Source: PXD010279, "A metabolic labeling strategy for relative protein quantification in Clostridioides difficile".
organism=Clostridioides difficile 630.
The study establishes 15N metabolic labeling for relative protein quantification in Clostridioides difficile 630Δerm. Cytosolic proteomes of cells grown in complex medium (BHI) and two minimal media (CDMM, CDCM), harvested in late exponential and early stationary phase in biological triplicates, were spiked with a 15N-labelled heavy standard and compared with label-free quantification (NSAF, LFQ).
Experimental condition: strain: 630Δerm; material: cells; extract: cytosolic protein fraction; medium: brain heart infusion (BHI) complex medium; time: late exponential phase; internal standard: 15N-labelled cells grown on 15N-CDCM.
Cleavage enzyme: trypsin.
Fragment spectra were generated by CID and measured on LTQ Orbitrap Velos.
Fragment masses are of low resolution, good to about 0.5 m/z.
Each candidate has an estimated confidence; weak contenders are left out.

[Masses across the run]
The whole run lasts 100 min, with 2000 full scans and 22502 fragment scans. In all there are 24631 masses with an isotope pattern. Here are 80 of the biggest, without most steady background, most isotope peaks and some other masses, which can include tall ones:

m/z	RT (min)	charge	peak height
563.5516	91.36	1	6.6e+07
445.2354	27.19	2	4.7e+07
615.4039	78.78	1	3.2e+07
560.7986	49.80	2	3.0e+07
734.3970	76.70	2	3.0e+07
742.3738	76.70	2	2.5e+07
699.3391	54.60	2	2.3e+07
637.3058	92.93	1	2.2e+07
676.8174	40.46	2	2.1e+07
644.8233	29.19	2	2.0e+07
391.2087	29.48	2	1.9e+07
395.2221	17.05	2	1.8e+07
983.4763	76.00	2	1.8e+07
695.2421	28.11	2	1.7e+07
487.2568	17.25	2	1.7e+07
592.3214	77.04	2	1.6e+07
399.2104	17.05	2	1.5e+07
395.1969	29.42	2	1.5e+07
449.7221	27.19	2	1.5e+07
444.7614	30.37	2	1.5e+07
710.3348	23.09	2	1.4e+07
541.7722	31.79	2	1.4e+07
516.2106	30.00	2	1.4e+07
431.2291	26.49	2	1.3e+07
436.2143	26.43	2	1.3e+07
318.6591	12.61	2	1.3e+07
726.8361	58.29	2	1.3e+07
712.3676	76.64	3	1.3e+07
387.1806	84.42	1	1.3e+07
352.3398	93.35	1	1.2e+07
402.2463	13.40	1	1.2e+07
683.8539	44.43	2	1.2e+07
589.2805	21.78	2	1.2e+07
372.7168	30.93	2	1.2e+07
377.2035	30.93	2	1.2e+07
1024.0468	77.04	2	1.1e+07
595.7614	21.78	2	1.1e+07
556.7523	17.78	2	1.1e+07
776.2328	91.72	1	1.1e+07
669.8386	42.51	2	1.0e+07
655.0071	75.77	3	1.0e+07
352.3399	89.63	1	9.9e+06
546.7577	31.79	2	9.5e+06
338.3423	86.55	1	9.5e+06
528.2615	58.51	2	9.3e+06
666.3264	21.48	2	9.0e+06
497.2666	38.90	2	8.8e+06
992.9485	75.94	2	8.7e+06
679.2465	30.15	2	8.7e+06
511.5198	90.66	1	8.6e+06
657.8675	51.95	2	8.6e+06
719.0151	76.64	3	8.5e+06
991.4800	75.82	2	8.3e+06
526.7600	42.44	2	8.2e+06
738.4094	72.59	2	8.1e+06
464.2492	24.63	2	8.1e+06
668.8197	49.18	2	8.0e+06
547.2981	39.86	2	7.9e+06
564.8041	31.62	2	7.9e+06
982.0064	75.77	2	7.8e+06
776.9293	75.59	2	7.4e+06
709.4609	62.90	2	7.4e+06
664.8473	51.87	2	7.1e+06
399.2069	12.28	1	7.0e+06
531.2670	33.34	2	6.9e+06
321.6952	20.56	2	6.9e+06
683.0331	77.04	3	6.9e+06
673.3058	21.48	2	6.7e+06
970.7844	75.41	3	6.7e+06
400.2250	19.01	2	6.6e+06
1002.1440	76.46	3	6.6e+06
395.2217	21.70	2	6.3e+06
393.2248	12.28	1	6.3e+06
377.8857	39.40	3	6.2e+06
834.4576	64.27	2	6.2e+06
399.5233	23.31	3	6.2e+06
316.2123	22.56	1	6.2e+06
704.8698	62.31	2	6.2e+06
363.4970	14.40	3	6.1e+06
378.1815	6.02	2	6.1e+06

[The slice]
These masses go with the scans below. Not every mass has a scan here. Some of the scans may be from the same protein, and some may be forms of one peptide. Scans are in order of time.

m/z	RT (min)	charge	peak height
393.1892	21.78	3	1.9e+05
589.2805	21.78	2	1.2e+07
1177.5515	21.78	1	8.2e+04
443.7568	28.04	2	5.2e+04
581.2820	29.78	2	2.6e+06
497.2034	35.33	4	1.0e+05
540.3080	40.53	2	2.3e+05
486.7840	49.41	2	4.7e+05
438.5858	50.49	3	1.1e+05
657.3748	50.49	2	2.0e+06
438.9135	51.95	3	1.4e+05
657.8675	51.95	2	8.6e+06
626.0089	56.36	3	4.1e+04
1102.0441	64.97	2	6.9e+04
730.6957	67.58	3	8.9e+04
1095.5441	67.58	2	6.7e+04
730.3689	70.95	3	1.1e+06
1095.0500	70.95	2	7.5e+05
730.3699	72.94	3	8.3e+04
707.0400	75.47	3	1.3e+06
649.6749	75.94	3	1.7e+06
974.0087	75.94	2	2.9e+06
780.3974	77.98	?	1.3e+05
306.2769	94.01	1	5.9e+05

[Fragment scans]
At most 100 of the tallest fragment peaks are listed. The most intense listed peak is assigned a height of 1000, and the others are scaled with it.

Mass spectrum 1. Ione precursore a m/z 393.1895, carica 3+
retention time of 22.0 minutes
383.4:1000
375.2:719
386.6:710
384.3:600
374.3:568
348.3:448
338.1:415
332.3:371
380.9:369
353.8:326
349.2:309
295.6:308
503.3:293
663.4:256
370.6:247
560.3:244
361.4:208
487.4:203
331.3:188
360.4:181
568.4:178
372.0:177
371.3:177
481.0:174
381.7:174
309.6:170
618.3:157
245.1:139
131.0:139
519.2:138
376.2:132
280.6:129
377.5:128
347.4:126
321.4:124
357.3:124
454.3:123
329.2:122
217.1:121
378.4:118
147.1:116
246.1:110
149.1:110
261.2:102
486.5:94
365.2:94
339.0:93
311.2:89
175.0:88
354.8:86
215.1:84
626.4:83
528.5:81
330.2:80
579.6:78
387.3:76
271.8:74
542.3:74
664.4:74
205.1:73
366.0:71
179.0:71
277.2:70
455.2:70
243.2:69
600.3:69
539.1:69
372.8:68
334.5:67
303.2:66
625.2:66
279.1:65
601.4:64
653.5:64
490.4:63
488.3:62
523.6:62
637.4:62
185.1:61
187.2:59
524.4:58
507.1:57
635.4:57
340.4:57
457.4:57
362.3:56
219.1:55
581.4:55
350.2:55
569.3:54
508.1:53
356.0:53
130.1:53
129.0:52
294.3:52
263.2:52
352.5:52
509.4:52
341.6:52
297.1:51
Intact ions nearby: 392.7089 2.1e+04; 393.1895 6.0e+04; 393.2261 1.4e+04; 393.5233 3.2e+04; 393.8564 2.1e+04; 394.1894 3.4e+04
Fragment matches:
y1 +R 175.0
y3 +QA 374.3
y4 +E 503.3
y5 +G 560.3
y5++ 280.6
b2 +IE 243.2
b4 +EM(ox) 519.2
b5 +V 618.3
b5++ 309.6
b6++ +G 338.1
a2 215.1
Candidates:
- IEEM(ox)VGEQAR [99%]
From: Enolase (eno, Q181T5)

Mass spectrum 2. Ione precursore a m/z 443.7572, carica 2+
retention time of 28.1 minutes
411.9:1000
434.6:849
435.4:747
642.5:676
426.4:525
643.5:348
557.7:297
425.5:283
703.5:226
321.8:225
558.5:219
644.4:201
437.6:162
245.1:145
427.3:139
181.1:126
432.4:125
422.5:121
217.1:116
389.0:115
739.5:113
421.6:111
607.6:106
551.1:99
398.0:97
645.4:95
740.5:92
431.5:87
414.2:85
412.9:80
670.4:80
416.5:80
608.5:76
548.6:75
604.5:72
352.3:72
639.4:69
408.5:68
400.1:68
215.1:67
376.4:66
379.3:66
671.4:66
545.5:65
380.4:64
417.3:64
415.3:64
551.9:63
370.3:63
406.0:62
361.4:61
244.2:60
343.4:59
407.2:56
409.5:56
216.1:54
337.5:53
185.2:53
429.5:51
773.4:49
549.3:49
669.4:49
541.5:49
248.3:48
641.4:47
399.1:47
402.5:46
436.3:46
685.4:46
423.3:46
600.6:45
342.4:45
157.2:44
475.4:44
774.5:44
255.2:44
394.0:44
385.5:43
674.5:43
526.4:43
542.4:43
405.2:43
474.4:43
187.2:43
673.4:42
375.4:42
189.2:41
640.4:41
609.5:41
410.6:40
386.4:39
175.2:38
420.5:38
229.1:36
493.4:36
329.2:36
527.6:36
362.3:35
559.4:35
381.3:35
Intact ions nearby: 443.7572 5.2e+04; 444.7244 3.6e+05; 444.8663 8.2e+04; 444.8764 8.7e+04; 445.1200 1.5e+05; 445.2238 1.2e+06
Fragment matches:
y2 +TK 248.3
y3 +I 361.4
y4 +L 474.4
y6 +PA 642.5
y6++ 321.8
y7 +P 739.5
b2 +M(ox)P 245.1
b5 +PAL 526.4
b6 +I 639.4
a2 217.1
prec-H2O++ 434.6
y6 iso1 643.5
Candidates:
- M(ox)PPALITK [99%]
From: Arginine--tRNA ligase (argS, Q189Q7)

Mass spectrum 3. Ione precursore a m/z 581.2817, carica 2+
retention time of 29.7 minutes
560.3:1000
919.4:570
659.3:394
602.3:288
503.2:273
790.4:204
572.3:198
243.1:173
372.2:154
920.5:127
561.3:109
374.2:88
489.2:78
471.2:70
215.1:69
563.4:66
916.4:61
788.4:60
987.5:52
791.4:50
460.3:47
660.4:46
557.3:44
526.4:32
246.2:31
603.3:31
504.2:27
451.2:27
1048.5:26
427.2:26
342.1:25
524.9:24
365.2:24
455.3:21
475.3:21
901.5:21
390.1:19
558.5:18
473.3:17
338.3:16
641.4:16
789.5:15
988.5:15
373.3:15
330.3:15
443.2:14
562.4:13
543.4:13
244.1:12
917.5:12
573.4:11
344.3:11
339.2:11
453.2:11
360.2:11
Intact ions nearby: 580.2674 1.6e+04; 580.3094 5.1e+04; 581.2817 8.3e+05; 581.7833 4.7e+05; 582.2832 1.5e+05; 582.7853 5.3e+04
Compared with scan 1, this peptide measures about 16.00 Da lighter. Recurring here: scan 1's b2, y3 and y5. Moved by the same mass: that scan's b5 to 602.3.
Fragment matches:
y2 +AR 246.2
y3 +Q 374.2
y5 +GE 560.3
y6 +V 659.3
y7 +M 790.4
y8 +E 919.4
y8++ 460.3
y9 +E 1048.5
y9++ 524.9
b2 +IE 243.1
b3 +E 372.2
b5 +MV 602.3
b7 +GE 788.4
b8 +Q 916.4
b9 +A 987.5
y8-H2O 901.5
y8-H2O++ 451.2
a2 215.1
a4 475.3
b4 or y4 503.2
prec-H2O++ 572.3
b3 iso1 373.3
y5 iso1 561.3
b5 iso1 603.3
y6 iso1 660.4
b7 iso1 789.5
y7 iso1 791.4
b8 iso1 917.5
y8 iso1 920.5
b9 iso1 988.5
Candidates:
- IEEMVGEQAR [99%]
From: Enolase (eno, Q181T5)

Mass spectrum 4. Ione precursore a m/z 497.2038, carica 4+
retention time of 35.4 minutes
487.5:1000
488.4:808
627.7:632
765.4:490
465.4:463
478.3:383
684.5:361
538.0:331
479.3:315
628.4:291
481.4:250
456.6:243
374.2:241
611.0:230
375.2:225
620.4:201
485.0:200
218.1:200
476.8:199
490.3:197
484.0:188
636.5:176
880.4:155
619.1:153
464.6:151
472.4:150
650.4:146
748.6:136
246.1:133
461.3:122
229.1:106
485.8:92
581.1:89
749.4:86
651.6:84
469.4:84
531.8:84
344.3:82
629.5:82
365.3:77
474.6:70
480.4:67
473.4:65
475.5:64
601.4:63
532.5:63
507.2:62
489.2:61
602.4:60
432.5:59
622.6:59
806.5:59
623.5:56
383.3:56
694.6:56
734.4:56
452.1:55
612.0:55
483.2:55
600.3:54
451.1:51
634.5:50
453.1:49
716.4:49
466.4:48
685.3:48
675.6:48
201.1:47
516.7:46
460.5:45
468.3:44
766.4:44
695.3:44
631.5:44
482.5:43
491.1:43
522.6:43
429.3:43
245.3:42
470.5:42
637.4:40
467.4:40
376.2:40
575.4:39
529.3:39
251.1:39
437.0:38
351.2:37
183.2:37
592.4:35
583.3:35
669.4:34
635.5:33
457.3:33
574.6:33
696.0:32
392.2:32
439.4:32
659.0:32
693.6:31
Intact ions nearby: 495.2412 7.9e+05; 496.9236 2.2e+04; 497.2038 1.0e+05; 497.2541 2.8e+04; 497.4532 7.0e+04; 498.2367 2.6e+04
Fragment matches:
y2 +AR 246.1
y4 +DE 490.3
y5 +E 619.1
b4 529.3
b5 +A 600.3
b10++ 611.0
b11++ +M(ox) 684.5
b14+++ +EDE 581.1
y2-NH3 229.1
y10-H2O++ 620.4
Candidates:
- FHDEAEQHPEM(ox)EDEAR [99%]
From: Arginine--tRNA ligase (argS, Q189Q7)

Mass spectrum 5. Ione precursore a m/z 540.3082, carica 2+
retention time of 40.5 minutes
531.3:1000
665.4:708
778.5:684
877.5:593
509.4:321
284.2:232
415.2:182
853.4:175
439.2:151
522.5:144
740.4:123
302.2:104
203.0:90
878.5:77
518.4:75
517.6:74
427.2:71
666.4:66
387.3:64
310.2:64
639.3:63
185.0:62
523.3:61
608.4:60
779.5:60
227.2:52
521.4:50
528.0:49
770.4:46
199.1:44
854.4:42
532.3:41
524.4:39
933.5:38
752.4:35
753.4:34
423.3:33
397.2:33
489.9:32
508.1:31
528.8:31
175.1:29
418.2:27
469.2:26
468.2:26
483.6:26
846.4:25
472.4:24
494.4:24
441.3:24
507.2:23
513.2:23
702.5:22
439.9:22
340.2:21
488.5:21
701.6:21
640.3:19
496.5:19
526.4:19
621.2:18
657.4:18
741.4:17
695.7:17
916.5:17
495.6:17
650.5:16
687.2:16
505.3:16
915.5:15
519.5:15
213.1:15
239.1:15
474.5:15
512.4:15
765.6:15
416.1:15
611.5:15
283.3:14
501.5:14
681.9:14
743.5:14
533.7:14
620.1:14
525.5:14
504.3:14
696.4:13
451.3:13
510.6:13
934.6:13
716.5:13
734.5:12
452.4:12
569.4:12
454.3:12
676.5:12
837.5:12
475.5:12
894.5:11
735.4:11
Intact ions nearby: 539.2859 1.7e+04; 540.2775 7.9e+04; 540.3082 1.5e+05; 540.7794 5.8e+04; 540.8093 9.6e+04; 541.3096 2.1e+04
Fragment matches:
y2 +YK 310.2
y3 +L 423.3
y4 +A 494.4
y5 +N 608.4
y6 +G 665.4
y7 +I 778.5
y8 +V 877.5
y8++ 439.2
b2 +TT 203.0
b3 +V 302.2
b4 +I 415.2
b5 +G 472.4
b8 +NAL 770.4
b9 +Y 933.5
b2-H2O 185.0
b3-H2O 284.2
b4-H2O 397.2
b8-H2O 752.4
a2 175.1
a4 387.3
prec-H2O++ 531.3
b4 iso1 416.1
y6 iso1 666.4
y7 iso1 779.5
y8 iso1 878.5
b9 iso1 934.6
Candidates:
- TTVIGNALYK [99%]
From: Arginine--tRNA ligase (argS, Q189Q7)

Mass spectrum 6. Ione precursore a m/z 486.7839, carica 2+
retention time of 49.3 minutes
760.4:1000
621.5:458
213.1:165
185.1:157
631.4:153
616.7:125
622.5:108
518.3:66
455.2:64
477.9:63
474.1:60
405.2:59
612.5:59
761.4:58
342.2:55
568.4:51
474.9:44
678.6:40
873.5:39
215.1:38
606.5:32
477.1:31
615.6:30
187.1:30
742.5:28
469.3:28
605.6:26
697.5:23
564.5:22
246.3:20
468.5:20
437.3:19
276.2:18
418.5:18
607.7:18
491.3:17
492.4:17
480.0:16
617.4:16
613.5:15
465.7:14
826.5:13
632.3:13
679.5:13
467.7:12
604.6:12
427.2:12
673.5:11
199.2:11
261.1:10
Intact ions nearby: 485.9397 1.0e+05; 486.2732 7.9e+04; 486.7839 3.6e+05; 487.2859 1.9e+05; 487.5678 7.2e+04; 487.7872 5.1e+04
Fragment matches:
y2 +EK 276.2
y3 +E 405.2
y4 +L 518.3
y5 +L 631.4
y6 +E 760.4
y7 +I 873.5
b2 +VI 213.1
b3 +E 342.2
b4 +L 455.2
b5 +L 568.4
b6 +E 697.5
y6-H2O 742.5
a2 185.1
prec-H2O++ 477.9
y5 iso1 632.3
y6 iso1 761.4
Candidates:
- VIELLEEK [99%]
From: Arginine--tRNA ligase (argS, Q189Q7)

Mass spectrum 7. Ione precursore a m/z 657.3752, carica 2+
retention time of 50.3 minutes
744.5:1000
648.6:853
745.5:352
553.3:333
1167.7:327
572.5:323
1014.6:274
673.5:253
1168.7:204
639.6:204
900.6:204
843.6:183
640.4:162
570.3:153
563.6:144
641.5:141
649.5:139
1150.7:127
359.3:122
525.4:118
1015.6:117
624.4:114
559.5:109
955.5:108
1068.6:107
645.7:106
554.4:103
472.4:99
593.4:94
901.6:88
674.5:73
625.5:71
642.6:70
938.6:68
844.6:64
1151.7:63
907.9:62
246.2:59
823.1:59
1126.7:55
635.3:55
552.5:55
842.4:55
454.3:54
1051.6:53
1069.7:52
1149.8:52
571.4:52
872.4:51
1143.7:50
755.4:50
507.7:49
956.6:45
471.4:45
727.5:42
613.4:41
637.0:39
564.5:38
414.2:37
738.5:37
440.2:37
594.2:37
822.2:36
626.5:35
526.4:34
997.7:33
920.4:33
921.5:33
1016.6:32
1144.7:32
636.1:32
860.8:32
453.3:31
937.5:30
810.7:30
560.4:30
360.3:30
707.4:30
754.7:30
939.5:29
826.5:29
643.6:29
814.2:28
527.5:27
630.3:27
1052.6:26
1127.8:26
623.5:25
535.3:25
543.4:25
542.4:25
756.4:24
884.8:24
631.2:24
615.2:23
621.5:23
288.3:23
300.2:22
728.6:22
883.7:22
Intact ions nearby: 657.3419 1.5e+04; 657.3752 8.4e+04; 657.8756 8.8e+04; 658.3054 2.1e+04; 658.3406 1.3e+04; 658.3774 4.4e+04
Fragment matches:
y2 +VK 246.2
y3 +L 359.3
y4 +I 472.4
y5 +S 559.5
y6 +N 673.5
y7 +A 744.5
y8 +V 843.6
y9 +G 900.6
y10 +N 1014.6
y11 +E 1143.7
y11++ 572.5
b3 +GIE 300.2
b4 +N 414.2
b5 +G 471.4
b6 +V 570.3
b8 +AN 755.4
b9 +S 842.4
b10 +I 955.5
b11 +L 1068.6
b12 +V 1167.7
y8-NH3 826.5
b5-H2O 453.3
b5-NH3 454.3
b6-NH3 553.3
b7-NH3 624.4
b10-H2O 937.5
b10-NH3 938.6
b11-NH3 1051.6
b12-NH3 1150.7
a7 613.4
prec-H2O++ 648.6
y3 iso1 360.3
b6-NH3 iso1 554.4
y5 iso1 560.4
b6 iso1 571.4
y6 iso1 674.5
y7 iso1 745.5
b8 iso1 756.4
y8 iso1 844.6
y9 iso1 901.6
b10-NH3 iso1 939.5
b10 iso1 956.6
y10 iso1 1015.6
b11-NH3 iso1 1052.6
b11 iso1 1069.7
y11 iso1 1144.7
b12-NH3 iso1 1151.7
b12 iso1 1168.7
Candidates:
- GIENGVANSILVK [99%]
From: Enolase (eno, Q181T5)

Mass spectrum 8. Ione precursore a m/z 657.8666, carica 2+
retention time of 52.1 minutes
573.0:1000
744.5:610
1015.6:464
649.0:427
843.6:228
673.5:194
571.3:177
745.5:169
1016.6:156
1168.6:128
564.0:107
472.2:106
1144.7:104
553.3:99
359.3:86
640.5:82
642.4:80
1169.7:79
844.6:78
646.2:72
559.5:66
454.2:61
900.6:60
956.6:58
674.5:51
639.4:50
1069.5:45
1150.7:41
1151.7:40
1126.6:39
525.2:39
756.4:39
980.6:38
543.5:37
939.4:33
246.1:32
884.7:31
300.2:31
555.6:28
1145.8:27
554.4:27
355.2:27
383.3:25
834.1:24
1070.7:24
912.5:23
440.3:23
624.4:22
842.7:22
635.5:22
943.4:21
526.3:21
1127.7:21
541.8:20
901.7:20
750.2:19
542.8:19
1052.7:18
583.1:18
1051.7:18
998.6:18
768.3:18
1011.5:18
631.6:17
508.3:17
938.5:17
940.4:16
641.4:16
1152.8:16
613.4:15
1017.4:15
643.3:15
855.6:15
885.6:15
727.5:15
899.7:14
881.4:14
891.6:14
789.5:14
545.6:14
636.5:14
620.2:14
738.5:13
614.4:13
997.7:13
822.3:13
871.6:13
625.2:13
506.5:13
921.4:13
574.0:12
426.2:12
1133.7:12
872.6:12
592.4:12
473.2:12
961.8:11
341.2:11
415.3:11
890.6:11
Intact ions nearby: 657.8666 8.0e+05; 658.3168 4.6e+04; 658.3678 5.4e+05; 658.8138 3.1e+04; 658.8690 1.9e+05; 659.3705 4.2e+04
Against scan 7, this peptide measures about 0.98 Da heavier. The peaks in common include scan 7's y2, y3, y5, y6, y7, y8, y9 and y11++.
Fragment matches:
y2 +VK 246.1
y3 +L 359.3
y5 +SI 559.5
y6 +N 673.5
y7 +A 744.5
y8 +V 843.6
y9 +G 900.6
y10 +N(deam) 1015.6
y11 +E 1144.7
y11++ 573.0
b3 +GIE 300.2
b5 +N(deam)G 472.2
b6 +V 571.3
b7 +A 642.4
b8 +N 756.4
b10 +SI 956.6
b11 +L 1069.5
b12 +V 1168.6
y11-H2O 1126.6
y11-H2O++ 564.0
b5-H2O 454.2
b6-H2O 553.3
b7-H2O 624.4
b12-H2O 1150.7
prec-H2O++ 649.0
b5 iso1 473.2
b7 iso1 643.3
y6 iso1 674.5
y7 iso1 745.5
y8 iso1 844.6
y9 iso1 901.7
y10 iso1 1016.6
b11 iso1 1070.7
y11 iso1 1145.8
b12 iso1 1169.7
Candidates:
- GIEN(deam)GVANSILVK [99%]
From: Enolase (eno, Q181T5)

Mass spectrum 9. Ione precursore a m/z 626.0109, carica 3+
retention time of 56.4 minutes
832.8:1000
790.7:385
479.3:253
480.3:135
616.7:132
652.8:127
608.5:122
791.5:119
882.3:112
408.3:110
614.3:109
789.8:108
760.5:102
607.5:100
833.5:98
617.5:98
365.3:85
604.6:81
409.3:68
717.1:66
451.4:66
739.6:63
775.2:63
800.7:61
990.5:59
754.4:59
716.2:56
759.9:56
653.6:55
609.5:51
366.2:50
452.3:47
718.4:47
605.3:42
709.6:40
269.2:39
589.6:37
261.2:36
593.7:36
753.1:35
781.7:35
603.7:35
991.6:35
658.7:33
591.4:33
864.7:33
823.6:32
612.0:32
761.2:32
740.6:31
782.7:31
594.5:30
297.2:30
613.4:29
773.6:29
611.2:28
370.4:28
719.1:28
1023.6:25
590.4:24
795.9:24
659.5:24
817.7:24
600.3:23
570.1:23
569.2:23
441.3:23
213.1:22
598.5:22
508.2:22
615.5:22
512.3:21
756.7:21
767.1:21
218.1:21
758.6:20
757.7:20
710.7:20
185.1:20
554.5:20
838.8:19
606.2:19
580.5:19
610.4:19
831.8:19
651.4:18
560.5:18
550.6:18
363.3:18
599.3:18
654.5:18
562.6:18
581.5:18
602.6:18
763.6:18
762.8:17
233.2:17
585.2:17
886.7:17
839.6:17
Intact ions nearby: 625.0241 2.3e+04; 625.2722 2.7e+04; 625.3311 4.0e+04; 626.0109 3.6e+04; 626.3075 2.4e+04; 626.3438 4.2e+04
Fragment matches:
y7 739.6
y12++ 718.4
y12+++ 479.3
y14++ +DL 832.8
y15++ +V 882.3
b2 +IV 213.1
b4 +DL 441.3
b8 990.5
y7 iso1 740.6
b8 iso1 991.6
Candidates:
- IVDLEEYKM(ox)PPALITK [90%]
From: Arginine--tRNA ligase (argS, Q189Q7)

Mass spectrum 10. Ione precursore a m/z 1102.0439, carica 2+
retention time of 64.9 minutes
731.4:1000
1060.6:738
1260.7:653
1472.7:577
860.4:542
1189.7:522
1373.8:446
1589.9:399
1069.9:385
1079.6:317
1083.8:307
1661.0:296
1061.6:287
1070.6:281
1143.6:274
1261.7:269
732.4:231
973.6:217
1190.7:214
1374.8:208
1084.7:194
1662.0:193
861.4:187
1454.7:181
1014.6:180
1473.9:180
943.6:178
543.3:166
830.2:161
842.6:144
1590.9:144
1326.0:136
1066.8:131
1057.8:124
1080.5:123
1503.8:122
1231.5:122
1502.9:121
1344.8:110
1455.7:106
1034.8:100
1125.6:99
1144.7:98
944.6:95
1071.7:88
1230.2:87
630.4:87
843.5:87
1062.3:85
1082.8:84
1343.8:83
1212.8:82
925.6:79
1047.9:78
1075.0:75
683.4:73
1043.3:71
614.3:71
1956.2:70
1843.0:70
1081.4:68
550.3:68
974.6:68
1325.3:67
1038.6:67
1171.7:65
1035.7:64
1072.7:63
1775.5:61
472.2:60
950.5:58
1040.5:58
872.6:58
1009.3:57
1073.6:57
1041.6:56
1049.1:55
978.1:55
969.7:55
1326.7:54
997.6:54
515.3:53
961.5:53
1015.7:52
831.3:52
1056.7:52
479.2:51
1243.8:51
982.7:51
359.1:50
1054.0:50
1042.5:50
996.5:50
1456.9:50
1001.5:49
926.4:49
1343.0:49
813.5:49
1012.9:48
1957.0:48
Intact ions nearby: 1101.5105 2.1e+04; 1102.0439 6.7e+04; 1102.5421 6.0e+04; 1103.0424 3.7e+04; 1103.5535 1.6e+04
Fragment matches:
y7 731.4
y8 +E 860.4
y9 +I 973.6
y10 +S 1060.6
y11 +E 1189.7
y12 +A 1260.7
y13 +L 1373.8
y14 +E 1502.9
y15 +S 1589.9
y16 +A 1661.0
y20++ 1066.8
b5 543.3
b6 +A 614.3
b9 +SEL 943.6
b10 +A 1014.6
b11 +E 1143.6
b13 +SI 1343.8
b14 +E 1472.7
y4-H2O 472.2
y11-H2O 1171.7
y20-H2O++ 1057.8
b7-H2O 683.4
b8-NH3 813.5
b9-H2O 925.6
b10-H2O 996.5
b10-NH3 997.6
b11-H2O 1125.6
b13-NH3 1326.7
b14-H2O 1454.7
a5 515.3
y7 iso1 732.4
y8 iso1 861.4
b9 iso1 944.6
y9 iso1 974.6
b10 iso1 1015.7
y10 iso1 1061.6
b11 iso1 1144.7
y11 iso1 1190.7
y12 iso1 1261.7
y13 iso1 1374.8
b14 iso1 1473.9
y14 iso1 1503.8
y15 iso1 1590.9
y16 iso1 1662.0
Candidates:
- APNM(ox)IASELAESIEPSGEITK [99%]
From: Arginine--tRNA ligase (argS, Q189Q7)

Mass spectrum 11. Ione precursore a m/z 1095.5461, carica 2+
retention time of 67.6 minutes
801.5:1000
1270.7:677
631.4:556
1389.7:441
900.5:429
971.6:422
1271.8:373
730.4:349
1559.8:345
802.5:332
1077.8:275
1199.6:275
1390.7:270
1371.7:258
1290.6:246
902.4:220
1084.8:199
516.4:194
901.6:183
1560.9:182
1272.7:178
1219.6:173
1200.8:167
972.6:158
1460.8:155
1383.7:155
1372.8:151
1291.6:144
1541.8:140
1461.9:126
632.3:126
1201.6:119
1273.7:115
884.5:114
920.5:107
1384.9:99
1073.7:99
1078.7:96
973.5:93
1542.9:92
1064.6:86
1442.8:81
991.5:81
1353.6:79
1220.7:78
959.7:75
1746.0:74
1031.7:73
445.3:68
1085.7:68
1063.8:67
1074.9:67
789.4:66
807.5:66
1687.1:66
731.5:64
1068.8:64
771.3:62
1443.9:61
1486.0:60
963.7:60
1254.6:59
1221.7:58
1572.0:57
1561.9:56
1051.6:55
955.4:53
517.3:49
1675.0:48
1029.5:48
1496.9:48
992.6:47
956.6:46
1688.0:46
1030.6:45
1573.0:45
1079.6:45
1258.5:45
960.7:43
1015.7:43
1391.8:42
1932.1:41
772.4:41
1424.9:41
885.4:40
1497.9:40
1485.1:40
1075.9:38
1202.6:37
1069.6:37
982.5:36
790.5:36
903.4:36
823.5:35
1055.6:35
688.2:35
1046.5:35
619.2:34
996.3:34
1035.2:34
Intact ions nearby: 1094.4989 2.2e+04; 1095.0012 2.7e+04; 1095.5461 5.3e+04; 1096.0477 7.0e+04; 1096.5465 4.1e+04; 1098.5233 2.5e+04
Fragment matches:
y4 445.3
y5 +A 516.4
y6 +N(deam) 631.4
y7 +V 730.4
y8 +A 801.5
y9 +V 900.5
y10 +A 971.6
y11 +L 1084.8
y12 +D 1199.6
y13 +A 1270.7
y14 +I 1383.7
y16 +ST 1572.0
b6 619.2
b8 +ST 807.5
b9 +I 920.5
b10 +A 991.5
b12 +DL 1219.6
b13 +A 1290.6
b14 +V 1389.7
b15 +A 1460.8
b16 +V 1559.8
b7-H2O 688.2
b8-H2O 789.4
b9-H2O 902.4
b14-H2O 1371.7
b15-H2O 1442.8
b16-H2O 1541.8
y5 iso1 517.3
y6 iso1 632.3
y7 iso1 731.5
b8-H2O iso1 790.5
y8 iso1 802.5
y9 iso1 901.6
y10 iso1 972.6
b10 iso1 992.6
y11 iso1 1085.7
y12 iso1 1200.8
b12 iso1 1220.7
y13 iso1 1271.8
b13 iso1 1291.6
b14-H2O iso1 1372.8
y14 iso1 1384.9
b14 iso1 1390.7
b15-H2O iso1 1443.9
b15 iso1 1461.9
b16-H2O iso1 1542.9
b16 iso1 1560.9
y16 iso1 1573.0
Candidates:
- SGETEDSTIADLAVAVN(deam)AGQIK [98%]
From: Enolase (eno, Q181T5)

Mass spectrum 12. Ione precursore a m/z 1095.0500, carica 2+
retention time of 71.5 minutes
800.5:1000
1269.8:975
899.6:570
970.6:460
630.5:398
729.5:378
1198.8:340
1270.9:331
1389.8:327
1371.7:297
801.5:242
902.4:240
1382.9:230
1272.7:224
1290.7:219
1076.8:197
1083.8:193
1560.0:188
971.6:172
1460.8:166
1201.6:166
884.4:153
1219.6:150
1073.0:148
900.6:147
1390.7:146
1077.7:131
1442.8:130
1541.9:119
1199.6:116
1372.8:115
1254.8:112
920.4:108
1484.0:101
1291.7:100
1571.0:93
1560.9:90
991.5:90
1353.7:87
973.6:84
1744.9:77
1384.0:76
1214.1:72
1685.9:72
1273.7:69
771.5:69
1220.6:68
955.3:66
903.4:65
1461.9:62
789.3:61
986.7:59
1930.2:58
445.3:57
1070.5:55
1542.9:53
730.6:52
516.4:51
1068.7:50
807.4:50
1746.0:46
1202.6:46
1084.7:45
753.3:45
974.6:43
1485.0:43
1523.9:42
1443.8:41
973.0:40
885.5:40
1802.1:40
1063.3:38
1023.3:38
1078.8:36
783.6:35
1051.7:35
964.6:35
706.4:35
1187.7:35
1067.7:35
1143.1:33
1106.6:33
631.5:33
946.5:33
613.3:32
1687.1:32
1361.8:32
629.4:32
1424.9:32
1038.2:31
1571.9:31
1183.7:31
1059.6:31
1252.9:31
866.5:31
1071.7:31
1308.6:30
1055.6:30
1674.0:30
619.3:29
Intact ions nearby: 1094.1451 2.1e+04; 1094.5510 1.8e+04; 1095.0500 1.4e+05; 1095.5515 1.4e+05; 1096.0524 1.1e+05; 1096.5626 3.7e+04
Against scan 11, the neutral mass is about 0.99 Da lighter. Shared peaks include that scan's b10, b12, b13, b14, b15, b16, y4 and y5.
Fragment matches:
y4 445.3
y5 +A 516.4
y6 +N 630.5
y7 +V 729.5
y8 +A 800.5
y9 +V 899.6
y10 +A 970.6
y11 +L 1083.8
y12 +D 1198.8
y13 +A 1269.8
y14 +I 1382.9
y15 +T 1484.0
y16 +S 1571.0
y17 +D 1685.9
y21++ 1051.7
b6 619.3
b7 +S 706.4
b8 +T 807.4
b9 +I 920.4
b10 +A 991.5
b11 +D 1106.6
b12 +L 1219.6
b13 +A 1290.7
b14 +V 1389.8
b15 +A 1460.8
b16 +V 1560.0
b17 +N 1674.0
b18 +A 1744.9
y6-NH3 613.3
y8-NH3 783.6
b8-H2O 789.3
b9-H2O 902.4
b10-H2O 973.6
b12-H2O 1201.6
b13-H2O 1272.7
b14-H2O 1371.7
b15-H2O 1442.8
b16-H2O 1541.9
y6 iso1 631.5
y7 iso1 730.6
y8 iso1 801.5
y9 iso1 900.6
y10 iso1 971.6
b10-H2O iso1 974.6
y11 iso1 1084.7
y12 iso1 1199.6
b12-H2O iso1 1202.6
b12 iso1 1220.6
y13 iso1 1270.9
b13-H2O iso1 1273.7
b13 iso1 1291.7
b14-H2O iso1 1372.8
y14 iso1 1384.0
b14 iso1 1390.7
b15-H2O iso1 1443.8
b15 iso1 1461.9
y15 iso1 1485.0
b16-H2O iso1 1542.9
b16 iso1 1560.9
y16 iso1 1571.9
b18 iso1 1746.0
Candidates:
- SGETEDSTIADLAVAVNAGQIK [99%]
From: Enolase (eno, Q181T5)

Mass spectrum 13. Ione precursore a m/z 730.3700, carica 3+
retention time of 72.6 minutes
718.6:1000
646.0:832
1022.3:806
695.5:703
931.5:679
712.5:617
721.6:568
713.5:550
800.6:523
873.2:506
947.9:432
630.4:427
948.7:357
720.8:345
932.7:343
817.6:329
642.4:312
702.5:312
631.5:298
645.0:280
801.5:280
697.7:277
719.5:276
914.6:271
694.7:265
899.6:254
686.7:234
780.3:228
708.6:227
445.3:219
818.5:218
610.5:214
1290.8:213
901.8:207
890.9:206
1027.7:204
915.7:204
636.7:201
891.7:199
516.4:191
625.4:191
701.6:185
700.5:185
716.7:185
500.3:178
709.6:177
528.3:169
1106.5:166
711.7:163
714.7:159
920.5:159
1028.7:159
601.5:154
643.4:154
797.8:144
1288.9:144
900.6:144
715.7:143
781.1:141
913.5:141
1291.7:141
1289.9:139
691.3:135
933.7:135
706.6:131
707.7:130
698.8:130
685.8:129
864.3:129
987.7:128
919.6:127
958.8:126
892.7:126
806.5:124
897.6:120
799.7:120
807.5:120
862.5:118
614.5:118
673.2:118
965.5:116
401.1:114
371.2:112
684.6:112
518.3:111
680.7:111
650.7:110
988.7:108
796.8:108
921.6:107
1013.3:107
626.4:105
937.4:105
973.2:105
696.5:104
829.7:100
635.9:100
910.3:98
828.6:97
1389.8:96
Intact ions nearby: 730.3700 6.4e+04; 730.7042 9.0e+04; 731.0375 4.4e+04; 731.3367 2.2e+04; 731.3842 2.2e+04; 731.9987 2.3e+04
The same neutral mass as scan 12, in a different charge state. Recurring here: scan 12's b9, b11, b14, y4, y5, y6, y8 and y9.
Fragment matches:
y4 445.3
y5 +A 516.4
y6 +N 630.4
y8 +AV 800.6
y9 +V 899.6
y19++ 958.8
b9 920.5
b11 +AD 1106.5
b12++ +L 610.5
b13++ +A 646.0
b14 +V 1389.8
b14++ 695.5
b16++ +AV 780.3
b18++ +NA 873.2
b20++ +GQ 965.5
b21++ +I 1022.3
y3-NH3 371.2
y8 iso1 801.5
y9 iso1 900.6
b9 iso1 921.6
Candidates:
- SGETEDSTIADLAVAVNAGQIK [90%]
From: Enolase (eno, Q181T5)

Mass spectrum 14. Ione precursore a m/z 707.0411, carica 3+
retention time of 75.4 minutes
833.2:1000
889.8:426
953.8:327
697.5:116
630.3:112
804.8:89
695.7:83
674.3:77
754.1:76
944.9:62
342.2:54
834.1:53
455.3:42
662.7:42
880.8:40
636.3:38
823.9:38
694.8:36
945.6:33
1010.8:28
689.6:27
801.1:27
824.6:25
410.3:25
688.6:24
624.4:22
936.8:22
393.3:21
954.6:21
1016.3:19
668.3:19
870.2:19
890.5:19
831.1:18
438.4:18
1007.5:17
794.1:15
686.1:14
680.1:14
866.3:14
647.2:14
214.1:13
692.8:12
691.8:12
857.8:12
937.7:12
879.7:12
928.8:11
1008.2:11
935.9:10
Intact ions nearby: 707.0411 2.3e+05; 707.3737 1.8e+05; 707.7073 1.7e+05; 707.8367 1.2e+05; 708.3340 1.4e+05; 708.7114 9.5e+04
Fragment matches:
y12++ 697.5
y13++ +I 754.1
y14++ +T 804.8
y15++ +G 833.2
y16++ +I 889.8
y17++ +Q 953.8
y17+++ 636.3
y18++ +N 1010.8
y18+++ 674.3
b3 +VNQ 342.2
b4 +I 455.3
y15-H2O++ 823.9
y17-H2O+++ 630.3
Candidates:
- VNQIGTITETLDAIEM(ox)AKR [99%]
From: Enolase (eno, Q181T5)

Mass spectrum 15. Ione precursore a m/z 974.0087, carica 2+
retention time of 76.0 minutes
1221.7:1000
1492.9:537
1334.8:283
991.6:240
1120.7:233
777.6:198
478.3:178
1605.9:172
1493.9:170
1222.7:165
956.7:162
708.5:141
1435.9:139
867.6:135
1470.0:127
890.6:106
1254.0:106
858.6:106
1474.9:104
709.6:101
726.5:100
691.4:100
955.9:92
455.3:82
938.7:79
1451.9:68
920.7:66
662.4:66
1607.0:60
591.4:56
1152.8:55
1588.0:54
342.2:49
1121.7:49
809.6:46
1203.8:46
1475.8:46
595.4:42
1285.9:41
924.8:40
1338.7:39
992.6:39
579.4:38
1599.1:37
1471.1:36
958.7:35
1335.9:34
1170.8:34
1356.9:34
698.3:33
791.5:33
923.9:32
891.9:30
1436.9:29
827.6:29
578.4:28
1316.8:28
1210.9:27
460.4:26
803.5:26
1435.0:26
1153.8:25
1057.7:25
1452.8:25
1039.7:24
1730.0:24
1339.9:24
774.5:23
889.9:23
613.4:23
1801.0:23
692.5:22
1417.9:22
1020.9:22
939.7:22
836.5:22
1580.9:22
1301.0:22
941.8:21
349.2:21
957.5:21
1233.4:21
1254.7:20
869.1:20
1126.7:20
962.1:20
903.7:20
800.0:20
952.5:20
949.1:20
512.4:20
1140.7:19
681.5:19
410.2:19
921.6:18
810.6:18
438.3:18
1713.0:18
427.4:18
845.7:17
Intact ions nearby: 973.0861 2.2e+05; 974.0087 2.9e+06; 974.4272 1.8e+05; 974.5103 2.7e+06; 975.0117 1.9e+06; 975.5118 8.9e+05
Against scan 14, this peptide measures about 172.10 Da lighter. Shared peaks include scan 14's b3 and b4. Moved by the same mass, divided by the ion's charge: scan 14's y16++ to 803.5 (y15++ here), y17++ to 867.6 (y16++ here), y18++ to 924.8 (y17++ here).
Fragment matches:
y3 +MAK 349.2
y4 +E 478.3
y5 +I 591.4
y6 +A 662.4
y7 +D 777.6
y8 +L 890.6
y9 +T 991.6
y10 +E 1120.7
y11 +T 1221.7
y12 +I 1334.8
y13 +T 1435.9
y14 +G 1492.9
y15 +I 1605.9
y15++ 803.5
y16++ +Q 867.6
y17++ +N 924.8
b3 +VNQ 342.2
b4 +I 455.3
b5 +G 512.4
b6 +T 613.4
b7 +I 726.5
b8 +T 827.6
b9 +E 956.7
b10 +T 1057.7
b11 +L 1170.8
b12 +D 1285.9
b13 +A 1356.9
b14 +I 1470.0
b15 +E 1599.1
b16 +M 1730.0
b17 +A 1801.0
y4-H2O 460.4
y11-H2O 1203.8
y12-H2O 1316.8
y13-H2O 1417.9
y14-H2O 1474.9
y15-H2O 1588.0
y16-H2O++ 858.6
b4-NH3 438.3
b6-H2O 595.4
b7-H2O 708.5
b8-H2O 809.6
b9-H2O 938.7
b10-H2O 1039.7
b11-H2O 1152.8
b13-H2O 1338.7
b14-H2O 1451.9
b15-H2O 1580.9
b16-NH3 1713.0
b9 iso1 957.5
y9 iso1 992.6
y10 iso1 1121.7
y11 iso1 1222.7
y12 iso1 1335.9
y13 iso1 1436.9
b14 iso1 1471.1
y14 iso1 1493.9
y15 iso1 1607.0
Candidates:
- VNQIGTITETLDAIEMAK [99%]
From: Enolase (eno, Q181T5)

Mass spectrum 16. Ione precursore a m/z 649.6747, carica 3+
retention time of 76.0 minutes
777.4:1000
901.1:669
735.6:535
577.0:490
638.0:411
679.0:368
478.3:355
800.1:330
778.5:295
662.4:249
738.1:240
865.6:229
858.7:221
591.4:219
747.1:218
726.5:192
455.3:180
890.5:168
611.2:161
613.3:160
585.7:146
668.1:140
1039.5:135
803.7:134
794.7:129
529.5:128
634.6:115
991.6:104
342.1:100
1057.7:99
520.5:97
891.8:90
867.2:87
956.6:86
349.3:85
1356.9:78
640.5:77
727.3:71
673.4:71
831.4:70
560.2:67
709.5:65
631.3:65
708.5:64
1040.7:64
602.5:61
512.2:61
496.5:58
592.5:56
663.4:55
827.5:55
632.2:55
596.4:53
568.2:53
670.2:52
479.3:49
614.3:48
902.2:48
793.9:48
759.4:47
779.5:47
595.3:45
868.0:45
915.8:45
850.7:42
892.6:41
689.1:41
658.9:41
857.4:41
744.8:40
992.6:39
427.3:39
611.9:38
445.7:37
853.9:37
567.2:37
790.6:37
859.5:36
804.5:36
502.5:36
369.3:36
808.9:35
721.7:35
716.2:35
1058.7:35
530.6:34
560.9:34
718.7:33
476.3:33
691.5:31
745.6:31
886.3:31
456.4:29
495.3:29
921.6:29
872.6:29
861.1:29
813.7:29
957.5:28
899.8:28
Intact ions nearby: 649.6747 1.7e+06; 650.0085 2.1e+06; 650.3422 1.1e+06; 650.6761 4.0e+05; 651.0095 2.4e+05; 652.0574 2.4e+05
Same neutral mass as scan 15, in a different charge state and at about the same time. Shared peaks include scan 15's y3, y4, y5, y6, y7, y8, y9 and y15++.
Fragment matches:
y3 +MAK 349.3
y4 +E 478.3
y5 +I 591.4
y6 +A 662.4
y7 +D 777.4
y8 +L 890.5
y9 +T 991.6
y11++ +TE 611.2
y12++ +I 668.1
y14++ +GT 747.1
y15++ +I 803.7
b3 +VNQ 342.1
b4 +I 455.3
b5 +G 512.2
b6 +T 613.3
b7 +I 726.5
b8 +T 827.5
b9 +E 956.6
b10 +T 1057.7
b10++ 529.5
b13 +LDA 1356.9
b13++ 679.0
b14++ +I 735.6
b15++ +E 800.1
b16++ +M 865.6
b17++ +A 901.1
y7-H2O 759.4
y14-H2O++ 738.1
y16-H2O++ 858.7
b5-NH3 495.3
b6-H2O 595.3
b7-H2O 708.5
b10-H2O 1039.5
b10-H2O++ 520.5
b11-H2O++ 577.0
b12-H2O++ 634.6
b4 iso1 456.4
y4 iso1 479.3
y5 iso1 592.5
b6 iso1 614.3
y6 iso1 663.4
b7 iso1 727.3
y7 iso1 778.5
b9 iso1 957.5
y9 iso1 992.6
b10-H2O iso1 1040.7
b10 iso1 1058.7
Candidates:
- VNQIGTITETLDAIEMAK [99%]
From: Enolase (eno, Q181T5)

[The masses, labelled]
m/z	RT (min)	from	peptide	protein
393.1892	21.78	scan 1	IEEM(ox)VGEQAR	eno
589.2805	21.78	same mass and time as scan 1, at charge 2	IEEM(ox)VGEQAR	eno
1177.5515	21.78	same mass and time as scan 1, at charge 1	IEEM(ox)VGEQAR	eno
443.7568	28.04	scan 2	M(ox)PPALITK	argS
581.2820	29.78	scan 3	IEEMVGEQAR	eno
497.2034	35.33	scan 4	FHDEAEQHPEM(ox)EDEAR	argS
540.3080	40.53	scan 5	TTVIGNALYK	argS
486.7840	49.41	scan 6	VIELLEEK	argS
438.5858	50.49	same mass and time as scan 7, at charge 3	GIENGVANSILVK	eno
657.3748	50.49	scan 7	GIENGVANSILVK	eno
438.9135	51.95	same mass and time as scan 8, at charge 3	GIEN(deam)GVANSILVK	eno
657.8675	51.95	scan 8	GIEN(deam)GVANSILVK	eno
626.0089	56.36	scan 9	IVDLEEYKM(ox)PPALITK	argS
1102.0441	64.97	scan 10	APNM(ox)IASELAESIEPSGEITK	argS
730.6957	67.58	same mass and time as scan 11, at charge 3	SGETEDSTIADLAVAVN(deam)AGQIK	eno
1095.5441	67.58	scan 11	SGETEDSTIADLAVAVN(deam)AGQIK	eno
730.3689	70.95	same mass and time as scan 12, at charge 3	SGETEDSTIADLAVAVNAGQIK	eno
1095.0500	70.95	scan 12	SGETEDSTIADLAVAVNAGQIK	eno
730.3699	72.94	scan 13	SGETEDSTIADLAVAVNAGQIK	eno
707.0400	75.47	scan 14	VNQIGTITETLDAIEM(ox)AKR	eno
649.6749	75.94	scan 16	VNQIGTITETLDAIEMAK	eno
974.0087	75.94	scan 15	VNQIGTITETLDAIEMAK	eno
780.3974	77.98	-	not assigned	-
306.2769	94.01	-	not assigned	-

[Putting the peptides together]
- Scans 1, 3, 7, 8, 11, 12, 13, 14, 15 and 16: 5 peptides of Enolase (eno, Q181T5). These scans cover residues 327-358, 369-390 and 409-418 of its 430 residues.
- Scans 2, 4, 5, 6, 9 and 10: 6 peptides of Arginine--tRNA ligase (argS, Q189Q7). These scans cover residues 53-73, 136-145, 198-213, 268-275 and 286-301 of its 566 residues.